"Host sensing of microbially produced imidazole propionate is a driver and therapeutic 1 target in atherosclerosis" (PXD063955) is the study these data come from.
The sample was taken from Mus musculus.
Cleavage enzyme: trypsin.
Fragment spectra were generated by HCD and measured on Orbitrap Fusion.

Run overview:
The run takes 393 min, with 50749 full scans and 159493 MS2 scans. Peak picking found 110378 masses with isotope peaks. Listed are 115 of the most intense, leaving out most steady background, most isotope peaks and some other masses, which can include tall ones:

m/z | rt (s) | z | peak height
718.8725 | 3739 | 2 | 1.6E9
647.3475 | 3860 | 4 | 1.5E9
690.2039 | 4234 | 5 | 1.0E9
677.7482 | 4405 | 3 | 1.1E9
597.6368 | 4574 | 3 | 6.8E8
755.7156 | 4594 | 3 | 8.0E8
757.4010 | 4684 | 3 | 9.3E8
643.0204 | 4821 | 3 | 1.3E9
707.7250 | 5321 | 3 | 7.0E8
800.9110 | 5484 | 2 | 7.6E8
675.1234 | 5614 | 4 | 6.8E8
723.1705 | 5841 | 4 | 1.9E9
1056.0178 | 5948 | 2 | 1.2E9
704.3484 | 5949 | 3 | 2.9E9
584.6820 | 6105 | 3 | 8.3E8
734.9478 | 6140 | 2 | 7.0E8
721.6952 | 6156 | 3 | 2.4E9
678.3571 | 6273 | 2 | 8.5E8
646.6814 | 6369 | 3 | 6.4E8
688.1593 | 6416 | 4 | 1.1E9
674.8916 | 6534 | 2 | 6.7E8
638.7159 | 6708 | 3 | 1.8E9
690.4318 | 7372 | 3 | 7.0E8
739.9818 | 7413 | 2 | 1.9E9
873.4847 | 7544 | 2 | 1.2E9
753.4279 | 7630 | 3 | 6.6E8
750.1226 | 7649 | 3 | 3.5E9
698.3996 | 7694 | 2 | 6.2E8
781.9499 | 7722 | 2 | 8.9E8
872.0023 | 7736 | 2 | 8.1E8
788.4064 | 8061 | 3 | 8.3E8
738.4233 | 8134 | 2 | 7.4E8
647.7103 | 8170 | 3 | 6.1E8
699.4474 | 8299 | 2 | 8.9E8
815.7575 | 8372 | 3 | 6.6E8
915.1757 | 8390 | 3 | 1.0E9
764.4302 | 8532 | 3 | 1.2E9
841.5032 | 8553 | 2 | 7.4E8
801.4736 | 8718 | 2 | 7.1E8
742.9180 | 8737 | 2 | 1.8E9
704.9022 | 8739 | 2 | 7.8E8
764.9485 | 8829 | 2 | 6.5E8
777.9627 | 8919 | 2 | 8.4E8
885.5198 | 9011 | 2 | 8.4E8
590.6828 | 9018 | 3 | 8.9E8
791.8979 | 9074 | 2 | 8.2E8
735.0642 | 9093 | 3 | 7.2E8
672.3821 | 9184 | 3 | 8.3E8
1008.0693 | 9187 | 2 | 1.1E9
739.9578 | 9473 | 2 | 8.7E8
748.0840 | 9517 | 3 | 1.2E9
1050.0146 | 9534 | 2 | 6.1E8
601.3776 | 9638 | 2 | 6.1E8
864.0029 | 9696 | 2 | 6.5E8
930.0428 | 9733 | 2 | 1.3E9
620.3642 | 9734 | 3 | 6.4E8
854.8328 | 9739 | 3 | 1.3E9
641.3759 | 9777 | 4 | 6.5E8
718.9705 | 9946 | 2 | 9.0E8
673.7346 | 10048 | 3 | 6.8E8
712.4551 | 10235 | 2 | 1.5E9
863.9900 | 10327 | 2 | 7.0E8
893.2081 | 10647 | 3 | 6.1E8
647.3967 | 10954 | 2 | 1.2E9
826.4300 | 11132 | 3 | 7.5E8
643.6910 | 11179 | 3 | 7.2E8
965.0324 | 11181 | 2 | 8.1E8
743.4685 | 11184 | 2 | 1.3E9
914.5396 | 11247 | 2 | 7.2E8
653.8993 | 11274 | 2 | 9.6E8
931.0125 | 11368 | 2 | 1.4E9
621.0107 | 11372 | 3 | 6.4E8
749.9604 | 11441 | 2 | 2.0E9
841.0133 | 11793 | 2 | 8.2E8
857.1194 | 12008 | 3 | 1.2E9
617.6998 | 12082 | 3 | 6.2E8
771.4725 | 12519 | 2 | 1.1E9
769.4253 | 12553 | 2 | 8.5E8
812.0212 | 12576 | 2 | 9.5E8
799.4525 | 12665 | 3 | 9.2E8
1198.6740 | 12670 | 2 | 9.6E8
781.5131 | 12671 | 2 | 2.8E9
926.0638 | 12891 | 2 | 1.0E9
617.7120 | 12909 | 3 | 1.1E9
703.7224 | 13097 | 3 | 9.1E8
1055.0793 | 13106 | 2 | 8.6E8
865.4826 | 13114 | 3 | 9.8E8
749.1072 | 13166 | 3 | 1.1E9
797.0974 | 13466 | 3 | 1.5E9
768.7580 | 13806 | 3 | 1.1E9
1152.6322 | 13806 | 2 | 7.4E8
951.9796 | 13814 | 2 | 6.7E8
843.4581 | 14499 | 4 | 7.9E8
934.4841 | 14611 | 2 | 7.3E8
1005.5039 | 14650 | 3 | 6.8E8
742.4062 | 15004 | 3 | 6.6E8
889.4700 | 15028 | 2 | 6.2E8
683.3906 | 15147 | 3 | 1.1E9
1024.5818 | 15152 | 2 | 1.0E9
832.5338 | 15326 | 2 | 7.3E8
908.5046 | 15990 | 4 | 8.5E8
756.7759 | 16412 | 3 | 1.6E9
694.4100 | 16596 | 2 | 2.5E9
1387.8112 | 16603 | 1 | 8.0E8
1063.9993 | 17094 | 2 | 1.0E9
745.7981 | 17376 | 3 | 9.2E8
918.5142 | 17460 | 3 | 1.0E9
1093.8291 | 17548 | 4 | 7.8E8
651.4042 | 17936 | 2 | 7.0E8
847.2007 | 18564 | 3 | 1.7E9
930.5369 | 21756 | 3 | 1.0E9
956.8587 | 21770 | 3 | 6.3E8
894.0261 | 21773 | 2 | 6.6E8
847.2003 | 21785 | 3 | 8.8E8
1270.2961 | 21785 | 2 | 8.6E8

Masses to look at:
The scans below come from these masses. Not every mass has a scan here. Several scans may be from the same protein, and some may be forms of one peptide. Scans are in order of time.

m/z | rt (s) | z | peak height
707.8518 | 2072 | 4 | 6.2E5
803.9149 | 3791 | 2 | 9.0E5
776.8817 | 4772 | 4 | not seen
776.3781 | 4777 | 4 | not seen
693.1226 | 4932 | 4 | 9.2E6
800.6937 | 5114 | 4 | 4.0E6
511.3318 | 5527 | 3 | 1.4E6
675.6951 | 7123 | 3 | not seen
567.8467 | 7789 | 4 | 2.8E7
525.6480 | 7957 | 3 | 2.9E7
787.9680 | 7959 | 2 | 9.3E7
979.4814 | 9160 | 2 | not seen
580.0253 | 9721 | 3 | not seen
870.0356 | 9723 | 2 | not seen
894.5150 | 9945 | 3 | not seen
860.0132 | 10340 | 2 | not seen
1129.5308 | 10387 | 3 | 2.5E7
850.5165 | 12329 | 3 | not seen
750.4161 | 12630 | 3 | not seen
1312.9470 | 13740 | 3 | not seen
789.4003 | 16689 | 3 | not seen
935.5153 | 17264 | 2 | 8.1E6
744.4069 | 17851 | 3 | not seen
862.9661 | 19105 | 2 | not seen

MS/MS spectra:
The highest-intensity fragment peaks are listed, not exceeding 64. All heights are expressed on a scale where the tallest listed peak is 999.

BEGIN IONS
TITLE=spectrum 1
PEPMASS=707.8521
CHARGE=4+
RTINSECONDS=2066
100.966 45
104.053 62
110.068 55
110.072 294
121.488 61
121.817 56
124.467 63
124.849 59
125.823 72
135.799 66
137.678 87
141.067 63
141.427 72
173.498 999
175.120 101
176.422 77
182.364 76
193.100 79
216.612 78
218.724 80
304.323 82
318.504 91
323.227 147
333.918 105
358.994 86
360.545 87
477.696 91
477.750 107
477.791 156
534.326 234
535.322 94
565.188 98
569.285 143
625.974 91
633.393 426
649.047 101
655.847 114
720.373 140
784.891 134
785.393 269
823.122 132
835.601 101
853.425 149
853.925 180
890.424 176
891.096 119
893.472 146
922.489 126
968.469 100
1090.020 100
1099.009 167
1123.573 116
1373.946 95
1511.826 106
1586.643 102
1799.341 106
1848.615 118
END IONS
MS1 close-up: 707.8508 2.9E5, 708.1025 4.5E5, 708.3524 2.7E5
Assignments: y1 +R 175.120; y9(2+) 655.847; y10(2+) +E 720.373; y11(2+) +E 784.891; y12(2+) +H 853.425; y12(3+) 569.285; y14(2+) +TE 968.469; b3 +[+304.2071]-GTA 534.326; b4 +V 633.393; b6 +ME 893.472; b8 +TE 1123.573; imm. M 104.053; imm. H 110.072; y12(2+) M+1 853.925
Shortlist: {"[+304.2071]-GTAVMETEHEEGEGK[+304.2071]ETTER": "fairly confident"}
Protein: Piezo-type mechanosensitive ion channel component 1 (Piezo1, E2JF22)

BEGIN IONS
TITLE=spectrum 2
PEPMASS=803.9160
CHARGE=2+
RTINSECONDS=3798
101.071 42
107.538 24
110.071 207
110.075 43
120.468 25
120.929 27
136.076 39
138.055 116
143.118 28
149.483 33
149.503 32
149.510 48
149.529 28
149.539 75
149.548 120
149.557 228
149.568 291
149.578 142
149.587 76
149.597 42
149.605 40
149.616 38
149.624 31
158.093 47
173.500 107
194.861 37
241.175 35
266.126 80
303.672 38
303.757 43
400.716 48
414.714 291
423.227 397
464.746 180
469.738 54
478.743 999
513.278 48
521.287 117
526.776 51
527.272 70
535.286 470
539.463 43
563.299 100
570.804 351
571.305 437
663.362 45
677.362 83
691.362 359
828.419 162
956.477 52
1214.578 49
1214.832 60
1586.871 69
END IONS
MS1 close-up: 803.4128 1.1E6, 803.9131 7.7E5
Assignments: none
Shortlist: unidentified

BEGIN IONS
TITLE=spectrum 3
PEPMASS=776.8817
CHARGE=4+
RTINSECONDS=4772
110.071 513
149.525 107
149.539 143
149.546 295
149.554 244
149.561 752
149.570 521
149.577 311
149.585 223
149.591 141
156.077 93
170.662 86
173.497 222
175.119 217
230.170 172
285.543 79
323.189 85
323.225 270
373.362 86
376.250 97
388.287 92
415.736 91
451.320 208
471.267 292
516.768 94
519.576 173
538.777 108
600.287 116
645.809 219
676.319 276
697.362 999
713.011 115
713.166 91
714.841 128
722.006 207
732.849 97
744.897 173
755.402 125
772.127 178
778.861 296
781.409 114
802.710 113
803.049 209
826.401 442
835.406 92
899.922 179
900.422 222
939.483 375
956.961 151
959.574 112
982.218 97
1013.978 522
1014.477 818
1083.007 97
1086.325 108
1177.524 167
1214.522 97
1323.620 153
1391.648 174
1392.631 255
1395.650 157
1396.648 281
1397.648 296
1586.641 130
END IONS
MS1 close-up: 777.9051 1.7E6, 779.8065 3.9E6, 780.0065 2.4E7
Assignments: y1 +R 175.119; y4 +PQA 471.267; y6 +PE 697.362; y7 +E 826.401; y8 +L 939.483; y9(2+) +H 538.777; b6(2+) 516.768; b8(2+) +EE 645.809; b10(2+) +HE 778.861; b10(3+) 519.576; b11(2+) +L 835.406; b12(2+) +E 899.922; b12(3+) 600.287; b14(2+) +LD 1013.978; b14(3+) 676.319; b15(3+) +H 722.006; b17(3+) +LE 802.710; precursor-NH3(4+) 772.127; imm. H 110.071; b17(3+) M+1 803.049; b12(2+) M+1 900.422; b14(2+) M+1 1014.477
Shortlist: {"[+304.2071]-ETPREDEEHELELDHLEPEPQAR via the M+2 peak": "confident"}
Protein: Piezo-type mechanosensitive ion channel component 1 (Piezo1, E2JF22)

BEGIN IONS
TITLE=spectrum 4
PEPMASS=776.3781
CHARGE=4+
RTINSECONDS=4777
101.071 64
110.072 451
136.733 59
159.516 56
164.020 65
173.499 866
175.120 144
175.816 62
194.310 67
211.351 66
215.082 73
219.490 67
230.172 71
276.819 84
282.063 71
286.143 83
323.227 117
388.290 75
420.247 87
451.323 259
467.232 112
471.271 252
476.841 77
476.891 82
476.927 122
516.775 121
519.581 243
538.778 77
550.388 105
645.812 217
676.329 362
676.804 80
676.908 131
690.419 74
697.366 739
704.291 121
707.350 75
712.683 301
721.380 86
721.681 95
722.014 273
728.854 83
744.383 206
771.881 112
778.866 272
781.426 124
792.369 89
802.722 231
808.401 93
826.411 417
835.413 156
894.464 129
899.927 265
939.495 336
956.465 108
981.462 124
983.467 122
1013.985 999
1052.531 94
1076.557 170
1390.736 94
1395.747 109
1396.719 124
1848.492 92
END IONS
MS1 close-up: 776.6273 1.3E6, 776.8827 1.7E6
Assignments: y1 +R 175.120; y4 +PQA 471.271; y6 +PE 697.366; y7 +E 826.411; y8 +L 939.495; y9 +H 1076.557; y9(2+) 538.778; b6(2+) 516.775; b8(2+) +EE 645.812; b10(2+) +HE 778.866; b10(3+) 519.581; b11(2+) +L 835.413; b12(2+) +E 899.927; b13(2+) +L 956.465; b14(2+) +D 1013.985; b14(3+) 676.329; b15(3+) +H 722.014; b17(3+) +LE 802.722; y7-H2O 808.401; precursor-H2O(4+) 771.881; imm. Q 101.071; imm. H 110.072
Shortlist: {"[+304.2071]-ETPREDEEHELELDHLEPEPQAR": "confident"}
Protein: Piezo-type mechanosensitive ion channel component 1 (Piezo1, E2JF22)

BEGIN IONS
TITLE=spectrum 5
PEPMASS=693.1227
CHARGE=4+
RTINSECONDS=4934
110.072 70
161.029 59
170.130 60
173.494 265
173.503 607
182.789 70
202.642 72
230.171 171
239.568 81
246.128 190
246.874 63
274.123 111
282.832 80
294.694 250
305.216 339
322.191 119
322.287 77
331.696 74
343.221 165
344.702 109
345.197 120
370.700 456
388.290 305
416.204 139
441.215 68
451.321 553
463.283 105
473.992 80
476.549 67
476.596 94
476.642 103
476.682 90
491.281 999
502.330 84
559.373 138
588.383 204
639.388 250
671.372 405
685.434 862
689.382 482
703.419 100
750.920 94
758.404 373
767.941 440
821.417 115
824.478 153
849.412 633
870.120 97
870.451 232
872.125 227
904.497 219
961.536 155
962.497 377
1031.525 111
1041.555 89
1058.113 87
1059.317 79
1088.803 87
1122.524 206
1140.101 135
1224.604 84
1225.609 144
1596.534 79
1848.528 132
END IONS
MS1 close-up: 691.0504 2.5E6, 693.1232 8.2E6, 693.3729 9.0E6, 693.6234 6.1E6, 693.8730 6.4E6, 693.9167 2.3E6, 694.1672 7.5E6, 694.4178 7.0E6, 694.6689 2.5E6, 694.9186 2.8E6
Assignments: y1 +K[+304.2071] 451.321; y2 +H 588.383; y2(2+) 294.694; y3 +P 685.434; y3(2+) 343.221; y4(2+) +K[+304.2071] 559.373; y5(2+) +C[+57.0215] 639.388; y6(2+) +Q 703.419; y7(2+) +E 767.941; y8(2+) +I 824.478; y9(2+) +C[+57.0215] 904.497; y13(2+) 1140.101; b2 +[+304.2071]-GE 491.281; b4 +PT 689.382; b5 +C[+57.0215] 849.412; b6 +L 962.497; b7 +C[+57.0215] 1122.524; b4-H2O 671.372; a2 463.283; a5 821.417; int. C[+57.0215]L-CO 246.128; int. C[+57.0215]L 274.123; imm. H 110.072; tag ion 305.216
Shortlist: {"[+304.2071]-GEPTC[+57.0215]LC[+57.0215]IEQC[+57.0215]K[+304.2071]PHK[+304.2071]": "confident"}
Protein: Follistatin-related protein 1 (Fstl1, Q62356)

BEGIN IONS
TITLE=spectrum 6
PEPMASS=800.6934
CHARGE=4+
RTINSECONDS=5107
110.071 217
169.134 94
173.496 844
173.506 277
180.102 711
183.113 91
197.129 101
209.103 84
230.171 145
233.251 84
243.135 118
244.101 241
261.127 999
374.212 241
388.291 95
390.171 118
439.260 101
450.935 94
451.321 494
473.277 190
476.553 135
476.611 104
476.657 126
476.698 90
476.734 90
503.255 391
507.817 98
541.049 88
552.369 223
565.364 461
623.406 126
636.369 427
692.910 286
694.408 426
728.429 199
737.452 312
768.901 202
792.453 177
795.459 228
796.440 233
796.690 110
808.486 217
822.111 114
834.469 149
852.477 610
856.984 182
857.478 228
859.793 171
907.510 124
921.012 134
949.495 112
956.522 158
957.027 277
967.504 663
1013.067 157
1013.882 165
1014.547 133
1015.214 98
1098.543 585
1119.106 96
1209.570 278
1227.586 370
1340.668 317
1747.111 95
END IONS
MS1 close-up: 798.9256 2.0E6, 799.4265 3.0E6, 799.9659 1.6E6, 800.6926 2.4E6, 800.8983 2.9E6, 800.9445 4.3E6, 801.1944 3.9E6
Assignments: y1 +K[+304.2071] 451.321; y2 +T 552.369; y3 +A 623.406; y4 +N 737.452; y5 +A 808.486; y6(2+) +H 473.277; b3(2+) +[+304.2071]-K[+304.2071]YN 507.817; b5(2+) +EQ 636.369; b6(2+) +L 692.910; b7(2+) +A 728.429; b8(2+) +Q 792.453; b9(2+) +E 856.984; b10(2+) +Q 921.012; b11(2+) +A 956.522; b12(2+) +L 1013.067; b17(3+) 859.793; b14-H2O(2+) 1119.106; precursor-NH3(4+) 796.440; imm. H 110.071; precursor-NH3(4+) M+1 796.690; b9(2+) M+1 857.478; b11(2+) M+1 957.027
Shortlist: {"[+304.2071]-K[+304.2071]YNEQLAQEQALTEHANATK[+304.2071]": "confident"}
Protein: Condensin-2 complex subunit D3 (Ncapd3, Q6ZQK0)

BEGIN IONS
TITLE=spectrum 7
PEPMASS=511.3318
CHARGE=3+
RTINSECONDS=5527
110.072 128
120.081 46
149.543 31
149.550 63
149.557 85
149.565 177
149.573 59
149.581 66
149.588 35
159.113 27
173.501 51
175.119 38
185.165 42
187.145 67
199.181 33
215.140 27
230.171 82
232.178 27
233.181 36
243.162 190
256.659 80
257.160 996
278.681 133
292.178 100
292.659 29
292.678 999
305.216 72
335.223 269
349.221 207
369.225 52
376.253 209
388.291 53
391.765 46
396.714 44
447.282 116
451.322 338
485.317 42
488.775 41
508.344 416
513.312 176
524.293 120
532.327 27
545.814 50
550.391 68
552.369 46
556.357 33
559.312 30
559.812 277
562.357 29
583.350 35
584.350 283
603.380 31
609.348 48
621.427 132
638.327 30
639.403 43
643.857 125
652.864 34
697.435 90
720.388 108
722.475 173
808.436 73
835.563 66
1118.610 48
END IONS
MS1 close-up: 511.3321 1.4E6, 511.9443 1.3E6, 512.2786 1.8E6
Assignments: y1 +K[+304.2071] 451.322; y2 +G 508.344; y3 +L 621.427; y4 +T 722.475; y5 +I 835.563; b1 +[+304.2071]-A 376.253; b2 +H 513.312; b2(2+) 257.160; b3 +A 584.350; b3(2+) 292.678; b4 +I 697.435; b4(2+) 349.221; b6-H2O(2+) 447.282; a2 485.317; a3 556.357; int. IT-CO 187.145; int. IT 215.140; imm. H 110.072; tag ion 305.216
Shortlist: {"[+304.2071]-AHAIITLGK[+304.2071]": "confident"}
Protein: Condensin-2 complex subunit D3 (Ncapd3, Q6ZQK0)

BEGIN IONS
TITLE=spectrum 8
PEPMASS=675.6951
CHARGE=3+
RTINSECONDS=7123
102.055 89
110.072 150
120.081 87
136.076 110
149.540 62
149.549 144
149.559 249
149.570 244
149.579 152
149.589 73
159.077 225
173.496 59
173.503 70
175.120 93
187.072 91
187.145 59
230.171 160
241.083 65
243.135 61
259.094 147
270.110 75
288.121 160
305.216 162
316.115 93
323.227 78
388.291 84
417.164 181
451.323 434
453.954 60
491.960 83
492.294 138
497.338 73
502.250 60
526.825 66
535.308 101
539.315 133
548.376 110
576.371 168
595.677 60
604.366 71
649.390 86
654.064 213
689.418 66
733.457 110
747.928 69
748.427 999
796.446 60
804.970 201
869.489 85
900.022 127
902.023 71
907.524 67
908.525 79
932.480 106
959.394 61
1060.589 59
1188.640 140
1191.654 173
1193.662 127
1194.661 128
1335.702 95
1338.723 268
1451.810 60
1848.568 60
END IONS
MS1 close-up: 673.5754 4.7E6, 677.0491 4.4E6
Assignments: y1 +K[+304.2071] 451.323; y4 +PNA 733.457; y7(2+) +GMR 539.315; y11(2+) 748.427; y12(2+) +I 804.970; y13(2+) +E 869.489; b2 +TG 159.077; b3 +E 288.121; b4 +E 417.164; y7-NH3 1060.589; b3-H2O 270.110; int. GEE 316.115; imm. E 102.055; imm. F 120.081; tag ion 305.216
Shortlist: {"TGEEIFGTIGMRPNAK[+304.2071]": "fairly confident"}
Protein: Protein arginine N-methyltransferase 1 (Prmt1, Q9JIF0)

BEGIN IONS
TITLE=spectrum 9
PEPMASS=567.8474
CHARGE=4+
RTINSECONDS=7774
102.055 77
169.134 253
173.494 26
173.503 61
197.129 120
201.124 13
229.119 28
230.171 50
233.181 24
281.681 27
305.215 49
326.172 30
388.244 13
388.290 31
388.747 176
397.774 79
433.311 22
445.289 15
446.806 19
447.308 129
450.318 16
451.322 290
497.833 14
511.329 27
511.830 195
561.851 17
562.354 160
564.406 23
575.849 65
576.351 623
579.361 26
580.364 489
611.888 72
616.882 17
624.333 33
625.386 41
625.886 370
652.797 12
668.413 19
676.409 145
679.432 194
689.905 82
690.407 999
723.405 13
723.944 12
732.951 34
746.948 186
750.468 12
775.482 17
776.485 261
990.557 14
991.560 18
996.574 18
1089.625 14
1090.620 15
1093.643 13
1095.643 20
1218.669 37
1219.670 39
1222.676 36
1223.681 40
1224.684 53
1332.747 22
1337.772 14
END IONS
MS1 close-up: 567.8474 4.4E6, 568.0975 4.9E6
Assignments: y1 +K[+304.2071] 451.322; y2 +E 580.364; y3 +V 679.432; y4 +P 776.485; y4(2+) 388.747; y5(2+) +L 445.289; b2(2+) +[+304.2071]-GK[+304.2071] 397.774; b3(2+) +V 447.308; b4(2+) +E 511.830; b5(2+) +E 576.351; b6(2+) +V 625.886; b7(2+) +E 690.407; b8(2+) +L 746.948; y1-H2O 433.311; y2-H2O 562.354; y2-H2O(2+) 281.681; b6-H2O(2+) 616.882; int. PV-CO 169.134; int. PV 197.129; int. VE-CO 201.124; int. VE 229.119; int. PVE 326.172; imm. E 102.055; tag ion 305.215
Shortlist: {"[+304.2071]-GK[+304.2071]VEEVELPVEK[+304.2071]": "confident"}
Protein: Protein arginine N-methyltransferase 1 (Prmt1, Q9JIF0) (or a close relative)

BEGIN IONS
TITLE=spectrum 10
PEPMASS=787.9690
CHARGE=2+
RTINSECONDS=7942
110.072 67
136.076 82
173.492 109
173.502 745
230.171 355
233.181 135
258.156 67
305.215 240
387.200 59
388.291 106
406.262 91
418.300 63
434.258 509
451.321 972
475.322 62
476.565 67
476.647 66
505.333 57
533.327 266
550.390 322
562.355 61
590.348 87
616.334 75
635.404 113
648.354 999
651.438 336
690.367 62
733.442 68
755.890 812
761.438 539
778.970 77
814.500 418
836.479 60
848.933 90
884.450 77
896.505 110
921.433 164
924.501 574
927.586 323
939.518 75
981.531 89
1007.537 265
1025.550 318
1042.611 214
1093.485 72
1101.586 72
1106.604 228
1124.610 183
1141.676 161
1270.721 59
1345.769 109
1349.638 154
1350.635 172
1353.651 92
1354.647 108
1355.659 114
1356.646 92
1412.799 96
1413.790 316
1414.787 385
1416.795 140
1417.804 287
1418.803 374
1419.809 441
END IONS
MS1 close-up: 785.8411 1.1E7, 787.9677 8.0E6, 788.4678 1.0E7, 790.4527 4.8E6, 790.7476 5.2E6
Assignments: y1 +K[+304.2071] 451.321; y2 +V 550.390; y3 +T 651.438; y4 +Y 814.500; y5 +I 927.586; y6 +D 1042.611; y7 +V 1141.676; b1 +[+304.2071]-E 434.258; b2 +V 533.327; b3 +D 648.354; b4 +I 761.438; b5 +Y 924.501; b6 +T 1025.550; b7 +V 1124.610; b6-H2O 1007.537; b7-H2O 1106.604; a1 406.262; a2 505.333; a4 733.442; a5 896.505; precursor-H2O(2+) 778.970; imm. Y 136.076; tag ion 305.215
Shortlist: {"[+304.2071]-EVDIYTVK[+304.2071]": "confident"}
Protein: Protein arginine N-methyltransferase 1 (Prmt1, Q9JIF0) (or a close relative)

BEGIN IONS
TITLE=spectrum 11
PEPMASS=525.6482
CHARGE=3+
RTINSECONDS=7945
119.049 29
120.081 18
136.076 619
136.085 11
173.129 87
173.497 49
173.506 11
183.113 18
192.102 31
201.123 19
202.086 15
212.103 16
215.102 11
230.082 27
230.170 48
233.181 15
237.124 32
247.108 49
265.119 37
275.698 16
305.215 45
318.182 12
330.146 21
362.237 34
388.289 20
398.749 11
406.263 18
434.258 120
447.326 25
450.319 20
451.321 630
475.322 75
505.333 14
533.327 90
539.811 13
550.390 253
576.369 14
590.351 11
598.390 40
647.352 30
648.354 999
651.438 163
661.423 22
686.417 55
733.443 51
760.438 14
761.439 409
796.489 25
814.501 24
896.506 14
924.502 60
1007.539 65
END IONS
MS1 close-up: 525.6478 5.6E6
The same neutral mass as scan 10, in a different charge state and at about the same time. Shared peaks include scan 10's b2, b3, b4, b5, y1, y2, y3 and y4.
Assignments: y1 +K[+304.2071] 451.321; y2 +V 550.390; y2(2+) 275.698; y3 +T 651.438; y4 +Y 814.501; b1 +[+304.2071]-E 434.258; b2 +V 533.327; b3 +D 648.354; b4 +I 761.439; b5 +Y 924.502; y4-H2O 796.489; y4-H2O(2+) 398.749; b6-H2O 1007.539; a1 406.263; a2 505.333; a4 733.443; a5 896.506; int. TV-CO 173.129; int. TV-H2O 183.113; int. TV 201.123; int. VD 215.102; int. YT-CO 237.124; int. YT-H2O 247.108; int. YT 265.119; imm. Y 136.076; tag ion 305.215
Shortlist: {"[+304.2071]-EVDIYTVK[+304.2071]": "confident"}
Protein: Protein arginine N-methyltransferase 1 (Prmt1, Q9JIF0) (or a close relative)

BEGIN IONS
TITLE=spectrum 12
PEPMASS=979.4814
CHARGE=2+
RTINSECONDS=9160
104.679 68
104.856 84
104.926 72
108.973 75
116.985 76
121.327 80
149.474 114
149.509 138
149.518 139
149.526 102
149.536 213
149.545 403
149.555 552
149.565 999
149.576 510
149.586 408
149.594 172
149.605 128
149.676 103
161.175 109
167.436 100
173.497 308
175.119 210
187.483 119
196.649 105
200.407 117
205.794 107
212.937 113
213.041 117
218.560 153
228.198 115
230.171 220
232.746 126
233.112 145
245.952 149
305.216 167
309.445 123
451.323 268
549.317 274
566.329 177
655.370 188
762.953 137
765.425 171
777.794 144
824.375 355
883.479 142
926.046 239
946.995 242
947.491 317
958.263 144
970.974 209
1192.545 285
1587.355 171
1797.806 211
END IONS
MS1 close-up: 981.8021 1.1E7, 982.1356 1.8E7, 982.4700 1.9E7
Assignments: y1 +R 175.119; y4 +FNI 549.317; y6 +C[+57.0215]D 824.375; y10 1192.545; b2 +[+304.2071]-FN 566.329; b4 +AQ 765.425; tag ion 305.216
Shortlist: {"[+304.2071]-FNAQPVGDC[+57.0215]DFNIR via the M+1 peak": "leaning"}
Protein: mRNA-capping enzyme (Rngtt, O55236), if the peptide is right

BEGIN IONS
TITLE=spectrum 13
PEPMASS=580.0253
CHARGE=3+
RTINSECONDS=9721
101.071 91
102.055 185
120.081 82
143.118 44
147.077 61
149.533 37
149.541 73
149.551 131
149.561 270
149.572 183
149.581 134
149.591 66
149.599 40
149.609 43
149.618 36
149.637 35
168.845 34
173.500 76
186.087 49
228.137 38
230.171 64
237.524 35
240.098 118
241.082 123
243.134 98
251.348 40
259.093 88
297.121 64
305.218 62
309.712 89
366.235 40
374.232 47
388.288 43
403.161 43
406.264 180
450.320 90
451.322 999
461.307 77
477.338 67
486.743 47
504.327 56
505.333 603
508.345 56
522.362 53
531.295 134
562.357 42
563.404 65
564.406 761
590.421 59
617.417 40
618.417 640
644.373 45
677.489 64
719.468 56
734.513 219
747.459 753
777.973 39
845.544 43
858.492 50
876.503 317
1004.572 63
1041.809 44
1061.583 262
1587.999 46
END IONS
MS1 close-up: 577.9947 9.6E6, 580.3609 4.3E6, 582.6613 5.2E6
Assignments: y1 +K[+304.2071] 451.322; y2 +L 564.406; y3 +L 677.489; y4 +G 734.513; b1 +[+304.2071]-T 406.264; b2 +V 505.333; b3 +L 618.417; b4 +E 747.459; b5 +E 876.503; b6 +Q 1004.572; b7 +G 1061.583; y5-NH3 845.544; b5-H2O 858.492; a2 477.338; a3 590.421; a4 719.468; int. QG 186.087; int. EE-H2O 241.082; int. LE 243.134; int. EE 259.093; imm. Q 101.071; imm. E 102.055; tag ion 305.218
Shortlist: {"[+304.2071]-TVLEEQGLLK[+304.2071]": "confident"}
Protein: Condensin-2 complex subunit D3 (Ncapd3, Q6ZQK0)

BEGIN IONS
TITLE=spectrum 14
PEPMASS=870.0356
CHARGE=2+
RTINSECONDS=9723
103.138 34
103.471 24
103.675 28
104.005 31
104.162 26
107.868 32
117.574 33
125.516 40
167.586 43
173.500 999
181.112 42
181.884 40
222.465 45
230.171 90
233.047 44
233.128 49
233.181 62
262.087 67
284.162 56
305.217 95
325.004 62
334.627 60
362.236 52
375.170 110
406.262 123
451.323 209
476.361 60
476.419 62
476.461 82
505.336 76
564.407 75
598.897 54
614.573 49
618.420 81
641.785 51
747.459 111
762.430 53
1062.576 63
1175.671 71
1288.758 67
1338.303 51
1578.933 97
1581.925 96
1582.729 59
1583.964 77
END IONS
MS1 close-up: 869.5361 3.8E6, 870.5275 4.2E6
Assignments: y1 +K[+304.2071] 451.323; y2 +L 564.407; b1 +[+304.2071]-T 406.262; b2 +V 505.336; b3 +L 618.420; b4 +E 747.459; tag ion 305.217
Shortlist: {"[+304.2071]-TVLEEQGLLK[+304.2071] via the M+1 peak": "leaning", "[+304.2071]-TVLEEQ[+0.9840]GLLK[+304.2071]": "doubtful"}
The extra dalton could be deamidation or an isotope peak.
Protein: Condensin-2 complex subunit D3 (Ncapd3, Q6ZQK0)

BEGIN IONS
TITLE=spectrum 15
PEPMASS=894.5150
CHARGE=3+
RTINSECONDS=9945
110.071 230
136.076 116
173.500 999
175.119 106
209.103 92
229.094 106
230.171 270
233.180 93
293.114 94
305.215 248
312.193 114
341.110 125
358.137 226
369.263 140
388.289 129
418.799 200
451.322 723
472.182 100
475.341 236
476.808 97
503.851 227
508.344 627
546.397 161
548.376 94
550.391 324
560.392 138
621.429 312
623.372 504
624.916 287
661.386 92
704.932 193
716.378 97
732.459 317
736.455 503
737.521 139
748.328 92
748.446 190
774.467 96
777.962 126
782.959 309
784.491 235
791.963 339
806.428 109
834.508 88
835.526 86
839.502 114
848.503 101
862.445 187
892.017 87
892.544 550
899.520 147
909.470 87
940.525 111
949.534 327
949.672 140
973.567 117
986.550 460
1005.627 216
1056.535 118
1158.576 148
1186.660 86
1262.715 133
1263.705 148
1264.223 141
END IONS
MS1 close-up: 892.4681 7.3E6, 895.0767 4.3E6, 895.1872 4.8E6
Assignments: y1 +K[+304.2071] 451.322; y2 +V 550.391; y3 +A 621.429; y4 +Y 784.491; y5 +D 899.520; y6 +S 986.550; y8 +SI 1186.660; b1 +[+304.2071]-K[+304.2071] 737.521; b1(2+) 369.263; b2(2+) +V 418.799; b3 +I 949.672; b3(2+) 475.341; b4(2+) +G 503.851; b5(2+) +I 560.392; b6(2+) +E 624.916; b7(2+) +C[+57.0215] 704.932; b8(2+) +S 748.446; b9(2+) +S 791.963; b10(2+) +I 848.503; b11(2+) +S 892.017; b12(2+) +D 949.534; b9-H2O(2+) 782.959; b10-H2O(2+) 839.502; b12-H2O(2+) 940.525; imm. Y 136.076; tag ion 305.215
Shortlist: {"[+304.2071]-K[+304.2071]VIGIEC[+57.0215]SSISDYAVK[+304.2071]": "confident"}
Protein: Protein arginine N-methyltransferase 1 (Prmt1, Q9JIF0)

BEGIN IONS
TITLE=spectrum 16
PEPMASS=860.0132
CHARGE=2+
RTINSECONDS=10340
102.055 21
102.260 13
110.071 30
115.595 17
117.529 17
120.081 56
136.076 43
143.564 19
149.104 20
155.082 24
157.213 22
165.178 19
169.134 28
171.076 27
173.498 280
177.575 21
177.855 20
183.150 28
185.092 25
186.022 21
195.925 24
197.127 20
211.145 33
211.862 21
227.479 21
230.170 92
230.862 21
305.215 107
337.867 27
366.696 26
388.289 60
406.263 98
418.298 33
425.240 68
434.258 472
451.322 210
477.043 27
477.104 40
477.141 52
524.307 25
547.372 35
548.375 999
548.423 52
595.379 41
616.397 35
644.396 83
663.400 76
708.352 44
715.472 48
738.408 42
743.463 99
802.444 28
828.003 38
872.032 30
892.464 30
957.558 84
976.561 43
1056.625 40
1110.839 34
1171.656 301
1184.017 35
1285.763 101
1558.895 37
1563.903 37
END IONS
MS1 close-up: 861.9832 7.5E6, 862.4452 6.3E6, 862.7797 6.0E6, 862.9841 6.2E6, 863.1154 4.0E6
Assignments: y1 +K[+304.2071] 451.322; y2 +P 548.375; y3 +D 663.400; y6 +DVV 976.561; y9 +PLV 1285.763; b1 +[+304.2071]-E 434.258; b3 +PL 644.396; b4 +V 743.463; b6 +DV 957.558; b7 +V 1056.625; b8 +D 1171.656; a1 406.263; a3 616.397; a4 715.472; int. PL-CO 183.150; int. PL 211.145; int. PLVD 425.240; int. PLVDV 524.307; imm. E 102.055; tag ion 305.215
Shortlist: {"[+304.2071]-EPLVDVVDPK[+304.2071]": "confident"}
Protein: Protein arginine N-methyltransferase 1 (Prmt1, Q9JIF0)

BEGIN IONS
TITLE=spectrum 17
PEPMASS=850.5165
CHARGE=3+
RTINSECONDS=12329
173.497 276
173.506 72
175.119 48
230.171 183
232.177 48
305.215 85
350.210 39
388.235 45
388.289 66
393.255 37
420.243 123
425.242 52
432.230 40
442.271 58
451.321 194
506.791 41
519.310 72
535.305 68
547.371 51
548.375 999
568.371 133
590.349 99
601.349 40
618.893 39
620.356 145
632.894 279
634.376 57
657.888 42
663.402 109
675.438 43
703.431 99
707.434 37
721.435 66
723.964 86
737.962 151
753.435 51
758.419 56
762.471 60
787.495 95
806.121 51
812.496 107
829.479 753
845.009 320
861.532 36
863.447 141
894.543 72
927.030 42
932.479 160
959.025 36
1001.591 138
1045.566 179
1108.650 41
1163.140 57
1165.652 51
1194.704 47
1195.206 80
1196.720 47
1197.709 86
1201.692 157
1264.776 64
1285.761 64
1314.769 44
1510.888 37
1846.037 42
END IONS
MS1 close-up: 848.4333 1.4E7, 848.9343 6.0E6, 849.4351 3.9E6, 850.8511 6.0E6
Relative to scan 16, the neutral mass is about 830.52 Da heavier. Shared peaks include that scan's y1, y2, y3 and y9. Moved by the same mass: that scan's b1 to 1264.776 (b6 here).
Assignments: y1 +K[+304.2071] 451.321; y2 +P 548.375; y3 +D 663.402; y4 +V 762.471; y5 +V 861.532; y9 1285.761; b1 +[+304.2071]-D 420.243; b2 +V 519.310; b3 +A 590.349; b4 +I 703.431; b5(2+) +K[+304.2071] 568.371; b6 +E 1264.776; b6(2+) 632.894; b8(2+) +PL 737.962; b9(2+) +V 787.495; b10(2+) +D 845.009; b11(2+) +V 894.543; b13(2+) +VD 1001.591; a4 675.438; int. PLVD 425.242; tag ion 305.215
Shortlist: {"[+304.2071]-DVAIK[+304.2071]EPLVDVVDPK[+304.2071]": "confident"}
Protein: Protein arginine N-methyltransferase 1 (Prmt1, Q9JIF0)

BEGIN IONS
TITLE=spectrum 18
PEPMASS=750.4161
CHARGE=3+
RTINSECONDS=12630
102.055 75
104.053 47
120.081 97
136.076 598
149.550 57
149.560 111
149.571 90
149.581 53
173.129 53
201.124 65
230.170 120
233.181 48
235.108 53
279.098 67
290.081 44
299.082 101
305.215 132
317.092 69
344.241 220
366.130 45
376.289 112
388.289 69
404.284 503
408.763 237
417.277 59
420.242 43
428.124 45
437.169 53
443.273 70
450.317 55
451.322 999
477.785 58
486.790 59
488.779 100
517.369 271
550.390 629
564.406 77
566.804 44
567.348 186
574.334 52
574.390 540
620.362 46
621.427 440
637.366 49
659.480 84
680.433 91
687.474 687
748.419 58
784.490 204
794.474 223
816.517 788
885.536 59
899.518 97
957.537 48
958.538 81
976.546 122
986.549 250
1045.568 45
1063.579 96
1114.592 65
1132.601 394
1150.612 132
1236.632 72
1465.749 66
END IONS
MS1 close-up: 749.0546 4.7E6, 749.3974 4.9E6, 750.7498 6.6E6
Against scan 15, the neutral mass is about 432.30 Da lighter. Shared peaks include that scan's y1, y2, y3, y4, y5 and y6. Moved by the same mass: scan 15's b3 to 517.369 (b2 here).
Assignments: y1 +K[+304.2071] 451.322; y2 +V 550.390; y3 +A 621.427; y4 +Y 784.490; y5 +D 899.518; y6 +S 986.549; b1 +[+304.2071]-V 404.284; b2 +I 517.369; b3 +G 574.390; b4 +I 687.474; b5 +E 816.517; b6 +C[+57.0215] 976.546; b7 +S 1063.579; b8 +S 1150.612; b11 +ISD 1465.749; b6-H2O 958.538; b7-H2O 1045.568; b8-H2O 1132.601; a1 376.289; a4 659.480; int. SI-CO 173.129; int. SI 201.124; int. YA 235.108; int. DY 279.098; int. EC[+57.0215] 290.081; int. SDY 366.130; int. SDYA 437.169; imm. E 102.055; imm. Y 136.076; tag ion 305.215
Shortlist: {"[+304.2071]-VIGIEC[+57.0215]SSISDYAVK[+304.2071]": "confident"}
Protein: Protein arginine N-methyltransferase 1 (Prmt1, Q9JIF0)

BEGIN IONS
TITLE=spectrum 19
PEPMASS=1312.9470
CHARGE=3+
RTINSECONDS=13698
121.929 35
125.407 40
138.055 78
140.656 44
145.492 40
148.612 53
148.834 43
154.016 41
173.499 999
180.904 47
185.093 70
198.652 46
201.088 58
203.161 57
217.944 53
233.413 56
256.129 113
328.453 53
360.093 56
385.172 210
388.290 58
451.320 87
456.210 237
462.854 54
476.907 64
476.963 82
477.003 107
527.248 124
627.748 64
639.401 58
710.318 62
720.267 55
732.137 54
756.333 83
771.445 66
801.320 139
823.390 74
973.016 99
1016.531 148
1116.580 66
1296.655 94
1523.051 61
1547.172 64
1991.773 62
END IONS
Assignments: y1 +K[+304.2071] 451.320; y3 +TS 639.401; y9 1296.655; y12(2+) +SEK[+304.2071] 973.016; y13(2+) +S 1016.531; y15(2+) +AE 1116.580; b2 +[+42.0106]-AA 185.093; b3 +A 256.129; b4 +E 385.172; b5 +A 456.210; b6 +A 527.248; b8 +NC[+57.0215] 801.320
Shortlist: {"[+42.0106]-AAAEAANC[+57.0215]IMEVSC[+57.0215]GQAESSEK[+304.2071]PNAEDMTSK[+304.2071]": "fairly confident"}
Protein: a variant or close relative of Protein arginine N-methyltransferase 1 (Prmt1, Q9JIF0)

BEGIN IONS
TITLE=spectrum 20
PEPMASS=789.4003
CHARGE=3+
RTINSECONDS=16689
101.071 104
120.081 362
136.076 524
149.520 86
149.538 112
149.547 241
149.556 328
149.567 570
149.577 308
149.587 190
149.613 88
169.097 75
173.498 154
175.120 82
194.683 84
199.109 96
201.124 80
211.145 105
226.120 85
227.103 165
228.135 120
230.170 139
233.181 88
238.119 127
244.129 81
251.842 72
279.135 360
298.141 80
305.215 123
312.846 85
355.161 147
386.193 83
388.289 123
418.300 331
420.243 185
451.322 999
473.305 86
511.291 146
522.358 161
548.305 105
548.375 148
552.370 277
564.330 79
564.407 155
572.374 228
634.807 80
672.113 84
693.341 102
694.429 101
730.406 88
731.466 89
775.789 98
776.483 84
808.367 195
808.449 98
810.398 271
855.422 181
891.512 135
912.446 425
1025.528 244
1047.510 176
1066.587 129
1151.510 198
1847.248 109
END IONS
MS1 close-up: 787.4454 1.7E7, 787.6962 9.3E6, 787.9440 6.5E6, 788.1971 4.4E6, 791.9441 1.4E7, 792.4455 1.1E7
Assignments: y1 +R 175.120; y7 855.422; y8 +G 912.446; y9 +I 1025.528; b1 +[+304.2071]-D 420.243; b2 +Q 548.305; b4 +FD 810.398; b7-H2O 1047.510; imm. Q 101.071; imm. F 120.081; imm. Y 136.076; tag ion 305.215
Shortlist: {"[+304.2071]-DQFDPASYIIGPEEDLPR": "fairly confident"}
Protein: GATA zinc finger domain-containing protein 1 (Gatad1, Q920S3)

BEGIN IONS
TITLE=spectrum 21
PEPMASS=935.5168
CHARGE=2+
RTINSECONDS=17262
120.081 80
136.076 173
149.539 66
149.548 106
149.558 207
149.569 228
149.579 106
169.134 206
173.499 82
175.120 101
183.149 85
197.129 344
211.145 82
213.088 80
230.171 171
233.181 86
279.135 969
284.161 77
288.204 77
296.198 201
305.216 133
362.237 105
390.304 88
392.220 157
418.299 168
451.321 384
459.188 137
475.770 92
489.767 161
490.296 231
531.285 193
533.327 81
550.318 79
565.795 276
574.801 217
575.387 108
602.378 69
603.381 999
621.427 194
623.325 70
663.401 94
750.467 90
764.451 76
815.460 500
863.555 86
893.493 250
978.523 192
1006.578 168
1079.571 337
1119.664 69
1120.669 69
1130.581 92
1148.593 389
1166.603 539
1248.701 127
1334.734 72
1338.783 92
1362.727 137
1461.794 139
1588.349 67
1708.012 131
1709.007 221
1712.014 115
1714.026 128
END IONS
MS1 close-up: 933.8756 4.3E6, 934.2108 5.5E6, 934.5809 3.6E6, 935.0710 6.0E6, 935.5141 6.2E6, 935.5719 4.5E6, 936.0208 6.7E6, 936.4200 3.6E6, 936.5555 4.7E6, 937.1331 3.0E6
Assignments: y1 +K[+304.2071] 451.321; y3 +PD 663.401; y5 +WE 978.523; y5(2+) 489.767; y6 +T 1079.571; y7 +S 1166.603; b1 +[+304.2071]-I 418.299; y6-H2O(2+) 531.285; y7-H2O 1148.593; y7-H2O(2+) 574.801; a1 390.304; tag ion 305.216
Shortlist: {"[+304.2071]-ITANSTWEPDK[+304.2071]": "tentative"}
Protein: Complement C1s-1 subcomponent (C1s1, Q8CG14), if the peptide is right

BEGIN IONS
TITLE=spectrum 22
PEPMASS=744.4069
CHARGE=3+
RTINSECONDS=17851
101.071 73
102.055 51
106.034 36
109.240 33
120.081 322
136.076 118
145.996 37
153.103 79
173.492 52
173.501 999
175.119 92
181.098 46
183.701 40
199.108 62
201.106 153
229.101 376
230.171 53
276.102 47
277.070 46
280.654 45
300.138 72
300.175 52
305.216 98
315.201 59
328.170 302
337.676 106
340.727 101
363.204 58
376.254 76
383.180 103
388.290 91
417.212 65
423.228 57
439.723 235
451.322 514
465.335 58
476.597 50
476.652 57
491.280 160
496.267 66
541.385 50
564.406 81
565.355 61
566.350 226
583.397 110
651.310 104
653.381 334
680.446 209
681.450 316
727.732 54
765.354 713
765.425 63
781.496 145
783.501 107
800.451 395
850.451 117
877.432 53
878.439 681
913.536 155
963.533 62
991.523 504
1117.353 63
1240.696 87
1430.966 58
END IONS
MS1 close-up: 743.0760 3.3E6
Assignments: y1 +K[+304.2071] 451.322; y2 +D 566.350; y3 +S 653.381; y4 +F 800.451; y5 +I 913.536; y8 +PMV 1240.696; b1 +[+304.2071]-A 376.254; b2 +D 491.280; b3 +C[+57.0215] 651.310; b4 +N 765.354; b5 +L 878.439; b6 +L 991.523; a6 963.533; int. PM-CO 201.106; int. PM 229.101; int. PMV 328.170; imm. F 120.081; tag ion 305.216
Shortlist: {"[+304.2071]-ADC[+57.0215]NLLPMVIFSDK[+304.2071]": "confident"}
Protein: Piezo-type mechanosensitive ion channel component 1 (Piezo1, E2JF22)

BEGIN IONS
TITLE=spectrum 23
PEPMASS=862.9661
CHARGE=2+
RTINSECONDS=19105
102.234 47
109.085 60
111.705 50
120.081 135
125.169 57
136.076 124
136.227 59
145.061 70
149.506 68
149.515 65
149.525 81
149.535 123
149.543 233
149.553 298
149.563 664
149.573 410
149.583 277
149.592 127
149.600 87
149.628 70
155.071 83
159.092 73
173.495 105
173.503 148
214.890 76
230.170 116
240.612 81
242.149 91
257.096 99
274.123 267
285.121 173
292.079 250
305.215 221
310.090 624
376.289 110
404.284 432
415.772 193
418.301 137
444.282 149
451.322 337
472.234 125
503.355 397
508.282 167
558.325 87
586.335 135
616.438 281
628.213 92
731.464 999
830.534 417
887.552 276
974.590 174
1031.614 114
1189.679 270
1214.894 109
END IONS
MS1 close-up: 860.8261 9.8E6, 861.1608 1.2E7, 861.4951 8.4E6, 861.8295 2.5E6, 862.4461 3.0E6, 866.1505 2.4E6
Assignments: y2 +C[+57.0215]M 310.090; b1 +[+304.2071]-V 404.284; b2 +V 503.355; b3 +L 616.438; b4 +D 731.464; b5 +V 830.534; b6 +G 887.552; b7 +S 974.590; b8 +G 1031.614; b10 +TG 1189.679; y2-H2O 292.079; a1 376.289; tag ion 305.215
Shortlist: {"[+304.2071]-VVLDVGSGTGILC[+57.0215]M": "confident"}
Protein: Protein arginine N-methyltransferase 1 (Prmt1, Q9JIF0)

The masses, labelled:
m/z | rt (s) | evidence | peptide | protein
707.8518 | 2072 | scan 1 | [+304.2071]-GTAVMETEHEEGEGK[+304.2071]ETTER | Piezo1
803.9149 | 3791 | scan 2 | unlabelled | -
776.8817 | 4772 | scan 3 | [+304.2071]-ETPREDEEHELELDHLEPEPQAR via the M+2 peak | Piezo1
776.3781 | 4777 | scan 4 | [+304.2071]-ETPREDEEHELELDHLEPEPQAR | Piezo1
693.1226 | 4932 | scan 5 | [+304.2071]-GEPTC[+57.0215]LC[+57.0215]IEQC[+57.0215]K[+304.2071]PHK[+304.2071] | Fstl1
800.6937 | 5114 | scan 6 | [+304.2071]-K[+304.2071]YNEQLAQEQALTEHANATK[+304.2071] | Ncapd3
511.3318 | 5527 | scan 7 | [+304.2071]-AHAIITLGK[+304.2071] | Ncapd3
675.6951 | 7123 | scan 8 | TGEEIFGTIGMRPNAK[+304.2071] | Prmt1
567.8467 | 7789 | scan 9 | [+304.2071]-GK[+304.2071]VEEVELPVEK[+304.2071] | Prmt1 (or a close relative)
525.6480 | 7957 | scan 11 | [+304.2071]-EVDIYTVK[+304.2071] | Prmt1 (or a close relative)
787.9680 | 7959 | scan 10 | [+304.2071]-EVDIYTVK[+304.2071] | Prmt1 (or a close relative)
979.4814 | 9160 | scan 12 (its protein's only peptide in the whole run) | [+304.2071]-FNAQPVGDC[+57.0215]DFNIR via the M+1 peak (uncertain) | Rngtt, if the peptide is right (rests on one peptide)
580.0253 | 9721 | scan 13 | [+304.2071]-TVLEEQGLLK[+304.2071] | Ncapd3
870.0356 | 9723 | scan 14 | [+304.2071]-TVLEEQGLLK[+304.2071] via the M+1 peak (uncertain) | Ncapd3
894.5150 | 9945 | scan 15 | [+304.2071]-K[+304.2071]VIGIEC[+57.0215]SSISDYAVK[+304.2071] | Prmt1
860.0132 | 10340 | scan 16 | [+304.2071]-EPLVDVVDPK[+304.2071] | Prmt1
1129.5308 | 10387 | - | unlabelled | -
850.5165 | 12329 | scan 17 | [+304.2071]-DVAIK[+304.2071]EPLVDVVDPK[+304.2071] | Prmt1
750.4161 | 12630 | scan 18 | [+304.2071]-VIGIEC[+57.0215]SSISDYAVK[+304.2071] | Prmt1
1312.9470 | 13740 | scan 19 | [+42.0106]-AAAEAANC[+57.0215]IMEVSC[+57.0215]GQAESSEK[+304.2071]PNAEDMTSK[+304.2071] | a variant or close relative of Prmt1
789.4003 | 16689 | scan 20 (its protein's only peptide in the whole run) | [+304.2071]-DQFDPASYIIGPEEDLPR | Gatad1 (rests on one peptide)
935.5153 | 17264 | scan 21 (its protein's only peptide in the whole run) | [+304.2071]-ITANSTWEPDK[+304.2071] (uncertain) | C1s1, if the peptide is right (rests on one peptide)
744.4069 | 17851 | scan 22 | [+304.2071]-ADC[+57.0215]NLLPMVIFSDK[+304.2071] | Piezo1
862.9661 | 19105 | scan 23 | [+304.2071]-VVLDVGSGTGILC[+57.0215]M | Prmt1

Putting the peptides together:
- Scans 1, 3, 4 and 22: 3 peptides of Piezo-type mechanosensitive ion channel component 1 (Piezo1, E2JF22). These scans cover residues 350-372, 1901-1920 and 2439-2452 of its 2547 residues.
- Scans 6, 7, 13 and 14: 3 peptides of Condensin-2 complex subunit D3 (Ncapd3, Q6ZQK0). These scans cover residues 807-816, 916-924 and 1252-1271 of its 1506 residues.
- Scans 8, 9, 10, 11, 15, 16, 17, 18, 19 and 23: 9 peptides of Protein arginine N-methyltransferase 1 (Prmt1, Q9JIF0) or of its close relatives.